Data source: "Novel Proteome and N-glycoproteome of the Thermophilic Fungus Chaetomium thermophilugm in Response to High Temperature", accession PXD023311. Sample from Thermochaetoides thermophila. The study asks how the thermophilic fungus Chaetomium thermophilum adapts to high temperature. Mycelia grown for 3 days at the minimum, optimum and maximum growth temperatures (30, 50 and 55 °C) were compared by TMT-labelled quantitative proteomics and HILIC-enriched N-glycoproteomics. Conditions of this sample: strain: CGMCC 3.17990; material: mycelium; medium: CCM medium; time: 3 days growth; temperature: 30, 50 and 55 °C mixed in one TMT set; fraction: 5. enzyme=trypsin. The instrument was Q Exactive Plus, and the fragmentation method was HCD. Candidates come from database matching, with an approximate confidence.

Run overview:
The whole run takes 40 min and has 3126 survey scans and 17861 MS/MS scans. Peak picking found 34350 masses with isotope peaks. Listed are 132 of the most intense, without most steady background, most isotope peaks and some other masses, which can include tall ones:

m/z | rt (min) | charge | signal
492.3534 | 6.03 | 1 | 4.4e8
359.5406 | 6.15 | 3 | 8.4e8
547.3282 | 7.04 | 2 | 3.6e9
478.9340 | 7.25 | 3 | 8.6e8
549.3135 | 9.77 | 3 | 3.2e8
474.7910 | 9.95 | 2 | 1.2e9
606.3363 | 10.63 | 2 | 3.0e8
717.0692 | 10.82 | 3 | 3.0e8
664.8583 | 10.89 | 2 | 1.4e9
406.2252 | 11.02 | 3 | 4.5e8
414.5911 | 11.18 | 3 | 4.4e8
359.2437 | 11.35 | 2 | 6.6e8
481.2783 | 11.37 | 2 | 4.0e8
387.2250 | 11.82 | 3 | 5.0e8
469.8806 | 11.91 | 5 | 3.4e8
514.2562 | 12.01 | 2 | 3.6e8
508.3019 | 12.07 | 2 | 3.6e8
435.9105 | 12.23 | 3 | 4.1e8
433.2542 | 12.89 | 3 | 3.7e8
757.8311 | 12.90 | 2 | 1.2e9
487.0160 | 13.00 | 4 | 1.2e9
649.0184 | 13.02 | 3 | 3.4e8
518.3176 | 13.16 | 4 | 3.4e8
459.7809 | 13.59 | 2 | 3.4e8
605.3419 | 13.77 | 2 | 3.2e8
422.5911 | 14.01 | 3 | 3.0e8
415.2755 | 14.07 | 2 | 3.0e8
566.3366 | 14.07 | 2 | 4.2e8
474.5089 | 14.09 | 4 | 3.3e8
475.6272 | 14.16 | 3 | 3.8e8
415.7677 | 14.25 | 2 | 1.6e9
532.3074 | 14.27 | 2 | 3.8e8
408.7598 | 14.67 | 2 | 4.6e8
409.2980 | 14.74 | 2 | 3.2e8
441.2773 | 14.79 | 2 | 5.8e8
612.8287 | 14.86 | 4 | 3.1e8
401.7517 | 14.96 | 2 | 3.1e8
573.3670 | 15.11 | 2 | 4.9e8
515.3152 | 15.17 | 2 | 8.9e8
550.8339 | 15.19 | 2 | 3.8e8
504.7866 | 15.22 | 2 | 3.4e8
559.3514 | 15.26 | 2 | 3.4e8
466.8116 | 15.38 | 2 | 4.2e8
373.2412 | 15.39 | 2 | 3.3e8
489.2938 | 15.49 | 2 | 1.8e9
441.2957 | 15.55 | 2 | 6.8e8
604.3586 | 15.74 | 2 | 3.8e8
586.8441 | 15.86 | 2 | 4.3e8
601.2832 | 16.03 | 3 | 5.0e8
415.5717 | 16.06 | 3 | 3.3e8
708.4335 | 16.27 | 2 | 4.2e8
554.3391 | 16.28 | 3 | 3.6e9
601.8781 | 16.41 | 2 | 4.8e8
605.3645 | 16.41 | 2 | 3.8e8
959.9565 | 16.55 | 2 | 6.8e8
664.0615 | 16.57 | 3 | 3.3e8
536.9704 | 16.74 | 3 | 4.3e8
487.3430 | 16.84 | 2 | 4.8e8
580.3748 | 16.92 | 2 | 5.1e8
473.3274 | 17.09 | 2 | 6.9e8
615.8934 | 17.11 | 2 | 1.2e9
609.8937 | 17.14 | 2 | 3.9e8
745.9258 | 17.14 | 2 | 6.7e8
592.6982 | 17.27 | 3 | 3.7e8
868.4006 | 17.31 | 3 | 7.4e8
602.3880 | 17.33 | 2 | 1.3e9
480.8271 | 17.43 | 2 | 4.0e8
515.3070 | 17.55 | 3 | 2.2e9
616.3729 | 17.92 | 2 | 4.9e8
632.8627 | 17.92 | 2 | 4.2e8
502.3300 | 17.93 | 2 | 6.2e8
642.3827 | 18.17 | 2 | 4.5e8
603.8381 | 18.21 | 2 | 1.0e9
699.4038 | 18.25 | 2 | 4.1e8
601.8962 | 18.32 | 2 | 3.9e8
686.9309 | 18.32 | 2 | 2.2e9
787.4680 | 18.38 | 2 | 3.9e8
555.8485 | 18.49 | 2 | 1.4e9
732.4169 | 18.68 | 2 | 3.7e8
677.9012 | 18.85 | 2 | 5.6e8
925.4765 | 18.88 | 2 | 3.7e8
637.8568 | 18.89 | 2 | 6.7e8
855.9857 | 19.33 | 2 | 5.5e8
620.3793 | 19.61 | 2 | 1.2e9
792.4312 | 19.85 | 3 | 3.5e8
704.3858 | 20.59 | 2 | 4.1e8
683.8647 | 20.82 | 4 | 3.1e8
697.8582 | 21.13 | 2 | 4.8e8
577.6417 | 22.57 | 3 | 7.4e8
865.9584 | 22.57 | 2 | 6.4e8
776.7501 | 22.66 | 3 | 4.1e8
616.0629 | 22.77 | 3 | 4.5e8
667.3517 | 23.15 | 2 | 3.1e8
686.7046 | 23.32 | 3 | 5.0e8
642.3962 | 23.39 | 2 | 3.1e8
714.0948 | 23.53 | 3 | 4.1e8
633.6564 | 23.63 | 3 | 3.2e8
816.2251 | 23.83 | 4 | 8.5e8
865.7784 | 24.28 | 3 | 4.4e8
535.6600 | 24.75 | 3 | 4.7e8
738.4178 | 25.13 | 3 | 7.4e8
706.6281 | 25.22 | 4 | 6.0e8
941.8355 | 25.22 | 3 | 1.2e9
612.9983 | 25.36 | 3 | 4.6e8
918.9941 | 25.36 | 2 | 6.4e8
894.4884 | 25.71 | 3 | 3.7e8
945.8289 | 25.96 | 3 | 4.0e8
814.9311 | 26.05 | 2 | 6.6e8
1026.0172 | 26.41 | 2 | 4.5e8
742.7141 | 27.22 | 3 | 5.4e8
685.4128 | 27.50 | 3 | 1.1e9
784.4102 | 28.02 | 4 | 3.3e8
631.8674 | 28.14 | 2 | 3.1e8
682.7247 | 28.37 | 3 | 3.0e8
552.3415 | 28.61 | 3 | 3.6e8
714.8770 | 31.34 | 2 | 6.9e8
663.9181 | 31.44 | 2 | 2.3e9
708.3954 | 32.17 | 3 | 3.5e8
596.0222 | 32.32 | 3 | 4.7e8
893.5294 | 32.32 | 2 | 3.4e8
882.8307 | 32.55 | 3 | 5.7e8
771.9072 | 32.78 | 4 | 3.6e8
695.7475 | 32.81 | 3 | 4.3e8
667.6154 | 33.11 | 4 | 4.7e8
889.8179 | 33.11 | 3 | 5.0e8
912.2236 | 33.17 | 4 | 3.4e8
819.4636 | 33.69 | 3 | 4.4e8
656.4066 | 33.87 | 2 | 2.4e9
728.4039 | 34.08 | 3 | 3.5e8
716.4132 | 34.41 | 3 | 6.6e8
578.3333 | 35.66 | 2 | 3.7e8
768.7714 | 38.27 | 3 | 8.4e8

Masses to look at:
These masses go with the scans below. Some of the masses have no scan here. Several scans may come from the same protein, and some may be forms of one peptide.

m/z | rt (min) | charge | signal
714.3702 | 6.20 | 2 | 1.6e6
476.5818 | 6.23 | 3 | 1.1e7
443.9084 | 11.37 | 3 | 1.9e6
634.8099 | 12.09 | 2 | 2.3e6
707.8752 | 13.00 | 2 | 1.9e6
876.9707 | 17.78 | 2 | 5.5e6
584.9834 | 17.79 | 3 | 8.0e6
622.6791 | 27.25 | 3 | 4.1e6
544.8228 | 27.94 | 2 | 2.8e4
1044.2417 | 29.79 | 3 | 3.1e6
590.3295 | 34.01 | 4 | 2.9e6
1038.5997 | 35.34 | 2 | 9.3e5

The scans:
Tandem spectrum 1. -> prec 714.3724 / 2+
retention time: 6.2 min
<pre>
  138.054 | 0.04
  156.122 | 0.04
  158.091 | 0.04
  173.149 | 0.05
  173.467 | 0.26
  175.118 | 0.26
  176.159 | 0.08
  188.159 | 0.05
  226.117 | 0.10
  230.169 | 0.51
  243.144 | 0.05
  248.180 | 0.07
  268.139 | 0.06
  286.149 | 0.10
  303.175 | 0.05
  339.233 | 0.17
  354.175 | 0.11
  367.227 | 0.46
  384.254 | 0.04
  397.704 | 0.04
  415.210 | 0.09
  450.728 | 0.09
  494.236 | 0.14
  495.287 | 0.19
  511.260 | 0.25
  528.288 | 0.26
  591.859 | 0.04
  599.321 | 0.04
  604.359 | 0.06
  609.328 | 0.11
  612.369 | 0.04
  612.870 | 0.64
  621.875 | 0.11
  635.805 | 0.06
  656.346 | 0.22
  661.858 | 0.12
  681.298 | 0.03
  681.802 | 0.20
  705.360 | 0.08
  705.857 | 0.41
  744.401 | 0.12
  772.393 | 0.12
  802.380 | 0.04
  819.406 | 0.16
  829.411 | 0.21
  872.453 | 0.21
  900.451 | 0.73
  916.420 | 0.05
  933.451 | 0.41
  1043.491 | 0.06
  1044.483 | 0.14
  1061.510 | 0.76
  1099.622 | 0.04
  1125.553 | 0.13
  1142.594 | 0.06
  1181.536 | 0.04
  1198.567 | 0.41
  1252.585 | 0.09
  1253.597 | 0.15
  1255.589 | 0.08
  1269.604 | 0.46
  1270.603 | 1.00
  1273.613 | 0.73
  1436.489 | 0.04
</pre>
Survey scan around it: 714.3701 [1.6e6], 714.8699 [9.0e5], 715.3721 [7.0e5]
Best hit: [+229.1629]-HQNYGAPQQR
How sure: 99%
Labelled peaks:
m/z 175.118: y1
m/z 303.175: y2
m/z 528.288: y4
m/z 599.321: y5
m/z 656.346: y6
m/z 819.406: y7
m/z 933.451: y8
m/z 1061.510: y9
m/z 367.227: b1
m/z 495.287: b2
m/z 609.328: b3
m/z 772.393: b4
m/z 829.411: b5
m/z 415.210: b5²⁺
m/z 900.451: b6
m/z 450.728: b6²⁺
m/z 1125.553: b8
m/z 158.091: y1-NH3
m/z 286.149: y2-NH3
m/z 511.260: y4-NH3
m/z 802.380: y7-NH3
m/z 916.420: y8-NH3
m/z 1044.483: y9-NH3
m/z 339.233: a1
m/z 744.401: a4
m/z 872.453: a6
m/z 705.360: prec-H2O²⁺
m/z 705.857: prec-NH3²⁺
m/z 226.117: int(PQ)
m/z 354.175: int(PQQ)
m/z 230.169: intact tag

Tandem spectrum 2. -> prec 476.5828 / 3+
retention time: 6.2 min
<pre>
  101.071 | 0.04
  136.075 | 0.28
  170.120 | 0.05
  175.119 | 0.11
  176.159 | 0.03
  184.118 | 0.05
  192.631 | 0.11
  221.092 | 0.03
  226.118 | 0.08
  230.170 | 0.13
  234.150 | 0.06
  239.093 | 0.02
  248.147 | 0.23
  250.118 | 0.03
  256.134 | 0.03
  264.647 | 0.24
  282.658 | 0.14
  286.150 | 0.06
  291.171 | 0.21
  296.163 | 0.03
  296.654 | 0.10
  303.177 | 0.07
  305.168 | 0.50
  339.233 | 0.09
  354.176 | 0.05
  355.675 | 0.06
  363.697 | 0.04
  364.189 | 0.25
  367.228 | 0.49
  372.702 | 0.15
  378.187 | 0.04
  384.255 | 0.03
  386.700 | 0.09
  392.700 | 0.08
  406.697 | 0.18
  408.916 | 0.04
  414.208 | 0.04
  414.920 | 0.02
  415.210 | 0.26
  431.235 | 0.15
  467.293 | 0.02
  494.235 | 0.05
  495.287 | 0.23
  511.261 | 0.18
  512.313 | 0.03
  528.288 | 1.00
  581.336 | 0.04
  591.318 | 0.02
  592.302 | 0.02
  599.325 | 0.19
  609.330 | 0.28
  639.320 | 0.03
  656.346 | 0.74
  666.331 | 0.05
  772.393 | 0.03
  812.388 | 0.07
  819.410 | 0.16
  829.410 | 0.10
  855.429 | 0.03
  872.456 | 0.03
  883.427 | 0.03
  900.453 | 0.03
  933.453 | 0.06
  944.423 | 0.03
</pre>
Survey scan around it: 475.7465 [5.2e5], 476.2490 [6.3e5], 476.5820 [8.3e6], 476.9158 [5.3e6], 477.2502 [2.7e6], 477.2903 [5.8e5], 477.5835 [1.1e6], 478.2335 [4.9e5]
The same neutral mass as scan 1, at another charge and at about the same time. Recurring here: that scan's b6, y1, y2, y4, y5, y6, y7 and y8.
Best hit: [+229.1629]-HQNYGAPQQR
How sure: 99%
Labelled peaks:
m/z 175.119: y1
m/z 303.177: y2
m/z 431.235: y3
m/z 528.288: y4
m/z 264.647: y4²⁺
m/z 599.325: y5
m/z 656.346: y6
m/z 819.410: y7
m/z 933.453: y8
m/z 367.228: b1
m/z 184.118: b1²⁺
m/z 495.287: b2
m/z 248.147: b2²⁺
m/z 609.330: b3
m/z 305.168: b3²⁺
m/z 772.393: b4
m/z 386.700: b4²⁺
m/z 829.410: b5
m/z 415.210: b5²⁺
m/z 900.453: b6
m/z 286.150: y2-NH3
m/z 414.208: y3-NH3
m/z 511.261: y4-NH3
m/z 256.134: y4-NH3²⁺
m/z 639.320: y6-NH3
m/z 591.318: b3-H2O
m/z 592.302: b3-NH3
m/z 296.163: b3-H2O²⁺
m/z 296.654: b3-NH3²⁺
m/z 378.187: b4-NH3²⁺
m/z 812.388: b5-NH3
m/z 406.697: b5-NH3²⁺
m/z 883.427: b6-NH3
m/z 339.233: a1
m/z 467.293: a2
m/z 581.336: a3
m/z 872.456: a6
m/z 221.092: int(YG)
m/z 226.118: int(PQ)
m/z 354.176: int(PQQ)
m/z 101.071: imm Q
m/z 136.075: imm Y
m/z 230.170: intact tag

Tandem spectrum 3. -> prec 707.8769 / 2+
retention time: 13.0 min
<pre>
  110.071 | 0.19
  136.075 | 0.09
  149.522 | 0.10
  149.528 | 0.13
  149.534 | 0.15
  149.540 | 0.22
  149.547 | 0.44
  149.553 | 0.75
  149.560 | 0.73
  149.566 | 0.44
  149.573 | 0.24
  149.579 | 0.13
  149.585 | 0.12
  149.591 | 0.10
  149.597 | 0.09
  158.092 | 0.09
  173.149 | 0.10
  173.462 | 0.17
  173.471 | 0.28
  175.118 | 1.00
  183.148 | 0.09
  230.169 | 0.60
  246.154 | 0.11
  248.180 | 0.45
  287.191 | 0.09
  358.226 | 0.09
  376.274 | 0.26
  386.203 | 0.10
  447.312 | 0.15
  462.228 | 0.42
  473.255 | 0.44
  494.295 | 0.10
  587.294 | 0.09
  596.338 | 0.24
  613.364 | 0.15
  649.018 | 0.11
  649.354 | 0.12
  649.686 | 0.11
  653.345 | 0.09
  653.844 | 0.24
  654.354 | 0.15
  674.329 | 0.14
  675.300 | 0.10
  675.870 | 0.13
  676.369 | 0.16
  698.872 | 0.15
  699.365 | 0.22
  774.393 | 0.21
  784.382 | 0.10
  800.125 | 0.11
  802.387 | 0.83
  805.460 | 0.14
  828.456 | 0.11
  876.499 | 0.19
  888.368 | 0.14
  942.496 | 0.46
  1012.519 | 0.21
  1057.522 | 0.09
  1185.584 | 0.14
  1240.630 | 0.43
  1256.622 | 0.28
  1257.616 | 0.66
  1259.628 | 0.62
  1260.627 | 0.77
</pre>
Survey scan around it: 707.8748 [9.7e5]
Best hit: [+229.1629]-GADNSQPILDR
How sure: 99%
Labelled peaks:
m/z 175.118: y1
m/z 613.364: y5
m/z 828.456: y7
m/z 942.496: y8
m/z 1057.522: y9
m/z 287.191: b1
m/z 358.226: b2
m/z 473.255: b3
m/z 587.294: b4
m/z 674.329: b5
m/z 802.387: b6
m/z 1012.519: b8
m/z 1240.630: b10
m/z 158.092: y1-NH3
m/z 386.203: y3-NH3
m/z 596.338: y5-NH3
m/z 784.382: b6-H2O
m/z 774.393: a6
m/z 698.872: prec-H2O²⁺
m/z 699.365: prec-NH3²⁺
m/z 230.169: intact tag

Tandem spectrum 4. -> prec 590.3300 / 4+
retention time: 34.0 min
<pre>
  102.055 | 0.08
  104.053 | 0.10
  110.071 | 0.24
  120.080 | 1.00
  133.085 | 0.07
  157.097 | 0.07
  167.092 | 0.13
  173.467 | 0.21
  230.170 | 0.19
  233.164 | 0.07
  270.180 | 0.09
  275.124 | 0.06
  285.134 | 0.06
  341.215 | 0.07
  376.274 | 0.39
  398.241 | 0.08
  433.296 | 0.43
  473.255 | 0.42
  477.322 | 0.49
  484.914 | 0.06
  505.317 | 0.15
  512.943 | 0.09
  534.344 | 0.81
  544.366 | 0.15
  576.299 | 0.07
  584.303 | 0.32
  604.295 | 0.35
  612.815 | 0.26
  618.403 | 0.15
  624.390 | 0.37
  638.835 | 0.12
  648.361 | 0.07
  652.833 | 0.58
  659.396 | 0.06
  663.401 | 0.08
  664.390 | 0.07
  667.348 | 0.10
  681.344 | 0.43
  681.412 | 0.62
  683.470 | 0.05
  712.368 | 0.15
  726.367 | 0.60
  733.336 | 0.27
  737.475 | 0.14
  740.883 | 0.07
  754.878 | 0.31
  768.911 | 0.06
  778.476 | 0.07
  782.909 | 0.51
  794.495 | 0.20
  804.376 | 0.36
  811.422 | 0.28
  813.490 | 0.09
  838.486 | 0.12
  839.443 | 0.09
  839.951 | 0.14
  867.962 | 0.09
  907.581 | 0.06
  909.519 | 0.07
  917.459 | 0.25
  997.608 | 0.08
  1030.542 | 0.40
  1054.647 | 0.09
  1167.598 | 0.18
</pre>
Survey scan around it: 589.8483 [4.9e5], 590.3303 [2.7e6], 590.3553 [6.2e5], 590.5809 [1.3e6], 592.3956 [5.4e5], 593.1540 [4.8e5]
Best hit: no reliable match

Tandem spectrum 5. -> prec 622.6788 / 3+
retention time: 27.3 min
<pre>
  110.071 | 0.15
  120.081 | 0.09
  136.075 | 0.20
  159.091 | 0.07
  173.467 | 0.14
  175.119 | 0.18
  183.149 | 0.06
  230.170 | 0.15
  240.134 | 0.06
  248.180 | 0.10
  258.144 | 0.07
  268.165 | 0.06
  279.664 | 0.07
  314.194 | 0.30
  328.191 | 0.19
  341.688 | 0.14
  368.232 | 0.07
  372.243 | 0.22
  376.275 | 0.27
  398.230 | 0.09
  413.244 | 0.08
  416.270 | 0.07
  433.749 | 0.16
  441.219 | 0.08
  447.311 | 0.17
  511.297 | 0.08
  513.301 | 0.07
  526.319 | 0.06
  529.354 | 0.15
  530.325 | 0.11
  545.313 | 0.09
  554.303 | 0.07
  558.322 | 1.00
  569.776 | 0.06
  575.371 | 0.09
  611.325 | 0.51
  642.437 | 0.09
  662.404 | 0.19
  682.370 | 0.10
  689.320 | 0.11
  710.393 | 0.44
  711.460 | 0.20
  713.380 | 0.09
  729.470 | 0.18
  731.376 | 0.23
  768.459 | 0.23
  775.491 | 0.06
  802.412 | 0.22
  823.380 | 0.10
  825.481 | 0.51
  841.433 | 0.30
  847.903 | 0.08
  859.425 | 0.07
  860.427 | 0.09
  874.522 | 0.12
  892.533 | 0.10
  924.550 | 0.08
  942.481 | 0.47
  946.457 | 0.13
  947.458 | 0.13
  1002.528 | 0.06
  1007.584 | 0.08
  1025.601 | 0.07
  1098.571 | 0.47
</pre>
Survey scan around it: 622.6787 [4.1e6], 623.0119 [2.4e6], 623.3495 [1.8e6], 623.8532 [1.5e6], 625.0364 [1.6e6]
Best hit: [+229.1629]-AAWPIGVTMVGIHER
How sure: 99%
Labelled peaks:
m/z 175.119: y1
m/z 441.219: y3
m/z 554.303: y4
m/z 611.325: y5
m/z 710.393: y6
m/z 841.433: y7
m/z 942.481: y8
m/z 1098.571: y10
m/z 372.243: b2
m/z 558.322: b3
m/z 768.459: b5
m/z 825.481: b6
m/z 924.550: b7
m/z 1025.601: b8
m/z 1007.584: b8-H2O
m/z 530.325: a3
m/z 240.134: int(GVT-H2O)
m/z 258.144: int(GVT)
m/z 268.165: int(PIG)
m/z 110.071: imm H
m/z 159.091: imm W
m/z 230.170: intact tag

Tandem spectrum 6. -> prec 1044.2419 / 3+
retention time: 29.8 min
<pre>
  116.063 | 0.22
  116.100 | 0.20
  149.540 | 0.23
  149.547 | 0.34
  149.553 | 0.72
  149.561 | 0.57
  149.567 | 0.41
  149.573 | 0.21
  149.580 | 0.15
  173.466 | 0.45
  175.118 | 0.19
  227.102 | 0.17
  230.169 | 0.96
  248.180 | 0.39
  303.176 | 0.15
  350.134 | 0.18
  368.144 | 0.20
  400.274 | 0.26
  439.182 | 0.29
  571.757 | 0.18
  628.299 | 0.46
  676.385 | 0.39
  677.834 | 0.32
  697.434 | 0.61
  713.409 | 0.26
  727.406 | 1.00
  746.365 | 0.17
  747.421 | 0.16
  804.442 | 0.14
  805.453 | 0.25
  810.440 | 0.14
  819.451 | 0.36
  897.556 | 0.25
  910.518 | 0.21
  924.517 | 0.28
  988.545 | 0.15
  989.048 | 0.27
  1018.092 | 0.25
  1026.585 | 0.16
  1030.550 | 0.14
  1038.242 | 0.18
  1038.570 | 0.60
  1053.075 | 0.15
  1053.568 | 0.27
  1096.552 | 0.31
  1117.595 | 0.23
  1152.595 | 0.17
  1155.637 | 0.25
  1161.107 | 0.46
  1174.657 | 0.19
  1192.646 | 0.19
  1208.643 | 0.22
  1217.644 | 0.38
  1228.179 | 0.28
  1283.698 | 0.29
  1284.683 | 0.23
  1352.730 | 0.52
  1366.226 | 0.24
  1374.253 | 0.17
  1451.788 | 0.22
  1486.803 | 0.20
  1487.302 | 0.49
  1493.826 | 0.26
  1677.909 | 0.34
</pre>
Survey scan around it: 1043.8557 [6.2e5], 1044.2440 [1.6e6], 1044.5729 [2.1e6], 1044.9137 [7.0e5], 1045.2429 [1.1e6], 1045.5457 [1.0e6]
Best hit: [+229.1629]-GIFEAGYEK[+229.1629]PSPIQEESIPIALAGR
How sure: 99%
Labelled peaks:
m/z 175.118: y1
m/z 303.176: y3
m/z 697.434: y7
m/z 897.556: y9
m/z 1026.585: y10
m/z 1155.637: y11
m/z 1283.698: y12
m/z 1493.826: y14
m/z 1677.909: y16
m/z 1018.092: y17²⁺
m/z 1192.646: y20²⁺
m/z 1228.179: y21²⁺
m/z 1366.226: y23²⁺
m/z 400.274: b2
m/z 676.385: b4
m/z 747.421: b5
m/z 804.442: b6
m/z 1096.552: b8
m/z 727.406: b9²⁺
m/z 819.451: b11²⁺
m/z 924.517: b13²⁺
m/z 988.545: b14²⁺
m/z 1053.075: b15²⁺
m/z 1117.595: b16²⁺
m/z 1161.107: b17²⁺
m/z 1217.644: b18²⁺
m/z 810.440: b11-H2O²⁺
m/z 1152.595: b17-NH3²⁺
m/z 1208.643: b18-H2O²⁺
m/z 1038.242: prec-H2O³⁺
m/z 1038.570: prec-NH3³⁺
m/z 350.134: int(GYE)
m/z 230.169: intact tag
m/z 989.048: b14²⁺+i
m/z 1053.568: b15²⁺+i

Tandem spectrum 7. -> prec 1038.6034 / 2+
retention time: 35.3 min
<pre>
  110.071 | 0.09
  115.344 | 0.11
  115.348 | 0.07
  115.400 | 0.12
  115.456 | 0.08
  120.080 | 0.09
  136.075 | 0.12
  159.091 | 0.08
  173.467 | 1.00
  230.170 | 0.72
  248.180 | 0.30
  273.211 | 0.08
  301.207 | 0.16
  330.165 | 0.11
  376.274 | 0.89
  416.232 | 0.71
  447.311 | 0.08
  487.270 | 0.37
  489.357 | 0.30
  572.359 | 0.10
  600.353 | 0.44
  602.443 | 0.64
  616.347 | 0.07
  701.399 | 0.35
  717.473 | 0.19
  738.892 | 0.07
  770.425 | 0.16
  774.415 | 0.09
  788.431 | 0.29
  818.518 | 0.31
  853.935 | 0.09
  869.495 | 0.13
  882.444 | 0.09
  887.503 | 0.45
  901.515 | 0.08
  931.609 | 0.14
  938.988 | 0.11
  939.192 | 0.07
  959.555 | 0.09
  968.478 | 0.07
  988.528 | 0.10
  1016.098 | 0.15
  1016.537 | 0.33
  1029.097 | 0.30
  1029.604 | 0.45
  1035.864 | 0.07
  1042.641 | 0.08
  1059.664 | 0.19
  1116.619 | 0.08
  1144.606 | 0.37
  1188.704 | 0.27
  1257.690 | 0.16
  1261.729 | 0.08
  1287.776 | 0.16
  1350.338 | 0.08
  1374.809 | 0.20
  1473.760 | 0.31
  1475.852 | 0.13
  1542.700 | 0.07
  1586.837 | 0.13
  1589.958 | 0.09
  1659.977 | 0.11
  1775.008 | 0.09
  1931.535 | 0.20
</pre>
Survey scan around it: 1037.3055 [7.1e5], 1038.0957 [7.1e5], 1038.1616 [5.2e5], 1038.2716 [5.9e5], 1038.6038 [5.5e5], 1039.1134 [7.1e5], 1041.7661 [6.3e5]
Best hit: no confident match

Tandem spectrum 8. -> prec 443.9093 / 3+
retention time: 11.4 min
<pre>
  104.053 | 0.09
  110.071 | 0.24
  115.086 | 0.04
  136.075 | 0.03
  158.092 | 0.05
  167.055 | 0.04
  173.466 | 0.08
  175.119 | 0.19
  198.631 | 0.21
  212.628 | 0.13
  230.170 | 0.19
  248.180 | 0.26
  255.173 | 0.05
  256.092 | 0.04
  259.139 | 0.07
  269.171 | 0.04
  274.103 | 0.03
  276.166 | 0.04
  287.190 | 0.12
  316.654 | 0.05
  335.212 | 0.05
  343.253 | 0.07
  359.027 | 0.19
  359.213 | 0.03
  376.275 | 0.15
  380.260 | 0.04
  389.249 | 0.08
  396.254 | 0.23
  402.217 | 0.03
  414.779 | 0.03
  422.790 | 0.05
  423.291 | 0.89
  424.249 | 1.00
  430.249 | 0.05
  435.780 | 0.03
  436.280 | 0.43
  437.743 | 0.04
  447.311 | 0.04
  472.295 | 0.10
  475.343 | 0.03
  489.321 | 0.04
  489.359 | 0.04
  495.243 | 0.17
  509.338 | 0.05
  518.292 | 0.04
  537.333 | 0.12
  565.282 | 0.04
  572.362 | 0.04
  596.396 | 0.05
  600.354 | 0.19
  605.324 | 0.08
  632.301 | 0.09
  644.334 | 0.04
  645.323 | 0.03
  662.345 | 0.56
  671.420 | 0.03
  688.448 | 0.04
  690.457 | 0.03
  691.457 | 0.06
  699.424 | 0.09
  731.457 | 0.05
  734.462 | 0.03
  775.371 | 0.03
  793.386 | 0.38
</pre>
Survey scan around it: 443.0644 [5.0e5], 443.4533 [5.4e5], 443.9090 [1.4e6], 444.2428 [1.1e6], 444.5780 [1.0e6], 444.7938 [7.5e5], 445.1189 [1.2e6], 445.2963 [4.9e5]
Best hit: [+229.1629]-GHIMGSEITR
How sure: 99%
Labelled peaks:
m/z 175.119: y1
m/z 276.166: y2
m/z 389.249: y3
m/z 518.292: y4
m/z 605.324: y5
m/z 662.345: y6
m/z 793.386: y7
m/z 287.190: b1
m/z 424.249: b2
m/z 212.628: b2²⁺
m/z 537.333: b3
m/z 269.171: b3²⁺
m/z 158.092: y1-NH3
m/z 259.139: y2-NH3
m/z 644.334: y6-H2O
m/z 645.323: y6-NH3
m/z 775.371: y7-H2O
m/z 396.254: a2
m/z 509.338: a3
m/z 256.092: int(GSE-H2O)
m/z 274.103: int(GSE)
m/z 104.053: imm M
m/z 110.071: imm H
m/z 230.170: intact tag

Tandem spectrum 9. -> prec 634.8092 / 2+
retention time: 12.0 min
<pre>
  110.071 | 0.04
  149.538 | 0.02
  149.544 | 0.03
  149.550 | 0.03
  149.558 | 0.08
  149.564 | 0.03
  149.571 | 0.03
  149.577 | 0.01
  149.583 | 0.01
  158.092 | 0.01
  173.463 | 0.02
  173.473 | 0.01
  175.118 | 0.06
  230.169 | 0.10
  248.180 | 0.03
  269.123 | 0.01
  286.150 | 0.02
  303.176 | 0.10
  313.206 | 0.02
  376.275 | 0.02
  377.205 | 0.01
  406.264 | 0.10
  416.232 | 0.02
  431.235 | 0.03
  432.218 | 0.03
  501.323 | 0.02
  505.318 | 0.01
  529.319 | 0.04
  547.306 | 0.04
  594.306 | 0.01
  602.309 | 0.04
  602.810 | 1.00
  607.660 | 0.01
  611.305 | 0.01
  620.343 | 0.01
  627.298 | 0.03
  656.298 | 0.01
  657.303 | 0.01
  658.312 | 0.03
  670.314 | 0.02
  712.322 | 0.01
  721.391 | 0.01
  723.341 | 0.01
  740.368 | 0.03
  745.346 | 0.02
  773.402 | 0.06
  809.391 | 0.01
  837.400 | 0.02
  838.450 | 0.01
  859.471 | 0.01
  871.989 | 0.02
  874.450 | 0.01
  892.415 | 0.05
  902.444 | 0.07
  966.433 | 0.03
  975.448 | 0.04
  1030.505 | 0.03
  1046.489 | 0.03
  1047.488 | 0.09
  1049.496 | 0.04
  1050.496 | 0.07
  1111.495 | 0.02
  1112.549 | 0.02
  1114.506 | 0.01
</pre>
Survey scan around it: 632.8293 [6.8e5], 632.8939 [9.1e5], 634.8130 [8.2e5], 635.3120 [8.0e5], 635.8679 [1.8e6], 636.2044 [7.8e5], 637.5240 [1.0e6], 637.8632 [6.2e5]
Best hit: [+229.1629]-M[+15.9949]FSPEEQR
How sure: 90%
Labelled peaks:
m/z 175.118: y1
m/z 303.176: y2
m/z 432.218: y3
m/z 658.312: y5
m/z 745.346: y6
m/z 892.415: y7
m/z 377.205: b1
m/z 611.305: b3
m/z 837.400: b5
m/z 966.433: b6
m/z 158.092: y1-NH3
m/z 286.150: y2-NH3
m/z 547.306: b3-CH4SO
m/z 773.402: b5-CH4SO
m/z 902.444: b6-CH4SO
m/z 1030.505: b7-CH4SO
m/z 602.810: prec-CH4SO²⁺
m/z 230.169: intact tag

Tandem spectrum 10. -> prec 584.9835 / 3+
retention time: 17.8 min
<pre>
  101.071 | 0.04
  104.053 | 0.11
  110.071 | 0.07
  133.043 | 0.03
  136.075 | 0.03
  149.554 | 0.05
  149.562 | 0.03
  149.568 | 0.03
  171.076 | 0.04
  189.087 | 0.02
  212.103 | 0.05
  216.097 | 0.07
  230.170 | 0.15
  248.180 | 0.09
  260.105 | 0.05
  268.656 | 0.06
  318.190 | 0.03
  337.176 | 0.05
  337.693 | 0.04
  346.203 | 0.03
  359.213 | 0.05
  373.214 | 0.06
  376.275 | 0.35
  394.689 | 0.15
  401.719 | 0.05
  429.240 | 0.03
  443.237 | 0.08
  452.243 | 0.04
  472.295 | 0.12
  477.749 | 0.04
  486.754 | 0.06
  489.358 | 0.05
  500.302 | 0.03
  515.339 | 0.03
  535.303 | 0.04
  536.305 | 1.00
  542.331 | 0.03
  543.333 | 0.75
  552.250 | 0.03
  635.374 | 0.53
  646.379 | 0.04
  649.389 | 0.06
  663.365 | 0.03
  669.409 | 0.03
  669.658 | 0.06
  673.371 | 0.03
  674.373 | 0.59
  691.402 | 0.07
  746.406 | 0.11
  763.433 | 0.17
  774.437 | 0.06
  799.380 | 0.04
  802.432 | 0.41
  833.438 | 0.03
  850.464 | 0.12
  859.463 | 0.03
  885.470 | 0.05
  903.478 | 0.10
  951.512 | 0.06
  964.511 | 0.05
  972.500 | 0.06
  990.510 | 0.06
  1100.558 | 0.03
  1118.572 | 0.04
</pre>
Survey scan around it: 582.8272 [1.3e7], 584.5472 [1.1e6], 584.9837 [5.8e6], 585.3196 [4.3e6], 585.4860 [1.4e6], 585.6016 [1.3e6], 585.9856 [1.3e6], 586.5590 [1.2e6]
Best hit: [+229.1629]-ELAMQTSQVC[+57.0215]K[+229.1629]
How sure: 99%
Labelled peaks:
m/z 376.275: y1
m/z 536.305: y2
m/z 268.656: y2²⁺
m/z 635.374: y3
m/z 318.190: y3²⁺
m/z 763.433: y4
m/z 850.464: y5
m/z 951.512: y6
m/z 359.213: b1
m/z 472.295: b2
m/z 543.333: b3
m/z 674.373: b4
m/z 802.432: b5
m/z 903.478: b6
m/z 990.510: b7
m/z 1118.572: b8
m/z 746.406: y4-NH3
m/z 833.438: y5-NH3
m/z 885.470: b6-H2O
m/z 972.500: b7-H2O
m/z 1100.558: b8-H2O
m/z 515.339: a3
m/z 646.379: a4
m/z 774.437: a5
m/z 171.076: int(TS-H2O)
m/z 189.087: int(TS)
m/z 216.097: int(SQ)
m/z 260.105: int(MQ)
m/z 101.071: imm Q
m/z 104.053: imm M
m/z 133.043: imm C(cam)
m/z 230.170: intact tag

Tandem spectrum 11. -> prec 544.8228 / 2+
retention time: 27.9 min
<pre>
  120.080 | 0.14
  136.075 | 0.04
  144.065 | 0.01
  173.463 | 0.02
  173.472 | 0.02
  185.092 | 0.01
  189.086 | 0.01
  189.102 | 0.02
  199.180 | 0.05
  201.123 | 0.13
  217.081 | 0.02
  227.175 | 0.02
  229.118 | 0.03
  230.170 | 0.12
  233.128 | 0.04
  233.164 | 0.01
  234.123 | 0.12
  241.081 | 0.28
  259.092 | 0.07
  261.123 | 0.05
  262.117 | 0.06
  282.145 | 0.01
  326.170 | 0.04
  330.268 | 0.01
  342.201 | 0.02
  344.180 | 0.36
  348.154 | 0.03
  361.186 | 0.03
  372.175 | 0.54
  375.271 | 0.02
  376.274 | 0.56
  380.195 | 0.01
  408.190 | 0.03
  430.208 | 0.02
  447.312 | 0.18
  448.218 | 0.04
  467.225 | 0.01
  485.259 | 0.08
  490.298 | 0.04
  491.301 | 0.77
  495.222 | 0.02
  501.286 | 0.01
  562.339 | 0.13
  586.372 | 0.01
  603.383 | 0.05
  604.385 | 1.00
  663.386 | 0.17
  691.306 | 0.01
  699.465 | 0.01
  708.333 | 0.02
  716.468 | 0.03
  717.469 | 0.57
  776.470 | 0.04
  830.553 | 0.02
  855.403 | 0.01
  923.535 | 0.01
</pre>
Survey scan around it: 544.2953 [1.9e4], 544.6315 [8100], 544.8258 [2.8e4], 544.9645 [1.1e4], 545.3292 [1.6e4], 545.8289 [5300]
Best hit: [+42.0106]-TDILIDK[+229.1629]
How sure: 99%
Labelled peaks:
m/z 376.274: y1
m/z 491.301: y2
m/z 604.385: y3
m/z 717.469: y4
m/z 830.553: y5
m/z 144.065: b1
m/z 259.092: b2
m/z 372.175: b3
m/z 485.259: b4
m/z 586.372: y3-H2O
m/z 699.465: y4-H2O
m/z 241.081: b2-H2O
m/z 344.180: a3
m/z 199.180: int(IL-CO)
m/z 201.123: int(DI-CO)
m/z 227.175: int(IL)
m/z 229.118: int(DI)
m/z 342.201: int(DIL)
m/z 230.170: intact tag

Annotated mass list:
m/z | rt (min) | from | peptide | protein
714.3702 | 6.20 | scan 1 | [+229.1629]-HQNYGAPQQR | ATP-dependent RNA helicase DHH1 (G0S2S5)
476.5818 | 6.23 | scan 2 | [+229.1629]-HQNYGAPQQR | ATP-dependent RNA helicase DHH1 (G0S2S5)
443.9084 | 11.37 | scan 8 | [+229.1629]-GHIMGSEITR | Pre-mRNA-splicing factor 18 (G0S5D0)
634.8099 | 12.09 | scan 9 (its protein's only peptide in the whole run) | [+229.1629]-M[+15.9949]FSPEEQR | Ribosome assembly protein 3 (G0SB47) (rests on one peptide)
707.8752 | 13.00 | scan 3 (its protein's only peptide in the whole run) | [+229.1629]-GADNSQPILDR | histone acetyltransferase (G0S295) (rests on one peptide)
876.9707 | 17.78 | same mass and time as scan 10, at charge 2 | [+229.1629]-ELAMQTSQVC[+57.0215]K[+229.1629] | ATP-dependent RNA helicase DHH1 (G0S2S5)
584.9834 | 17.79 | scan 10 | [+229.1629]-ELAMQTSQVC[+57.0215]K[+229.1629] | ATP-dependent RNA helicase DHH1 (G0S2S5)
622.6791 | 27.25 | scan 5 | [+229.1629]-AAWPIGVTMVGIHER | Pre-mRNA-splicing factor 18 (G0S5D0)
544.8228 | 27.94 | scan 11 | [+42.0106]-TDILIDK[+229.1629] | ATP-dependent RNA helicase DHH1 (G0S2S5)
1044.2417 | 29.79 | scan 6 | [+229.1629]-GIFEAGYEK[+229.1629]PSPIQEESIPIALAGR | ATP-dependent RNA helicase DHH1 (G0S2S5)
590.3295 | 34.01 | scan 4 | unlabelled | -
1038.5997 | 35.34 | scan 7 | unlabelled | -

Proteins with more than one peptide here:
- Scans 1, 2, 6, 10 and 11: 4 peptides of ATP-dependent RNA helicase DHH1 (CTHT_0018310, G0S2S5, Chaetomium thermophilum). These scans cover residues 2-8, 56-80, 121-131 and 537-546 of its 554 residues.
- Scans 5 and 8: 2 peptides of Pre-mRNA-splicing factor 18 (CTHT_0024370, G0S5D0, Chaetomium thermophilum). These scans cover residues 310-324 and 336-345 of its 372 residues.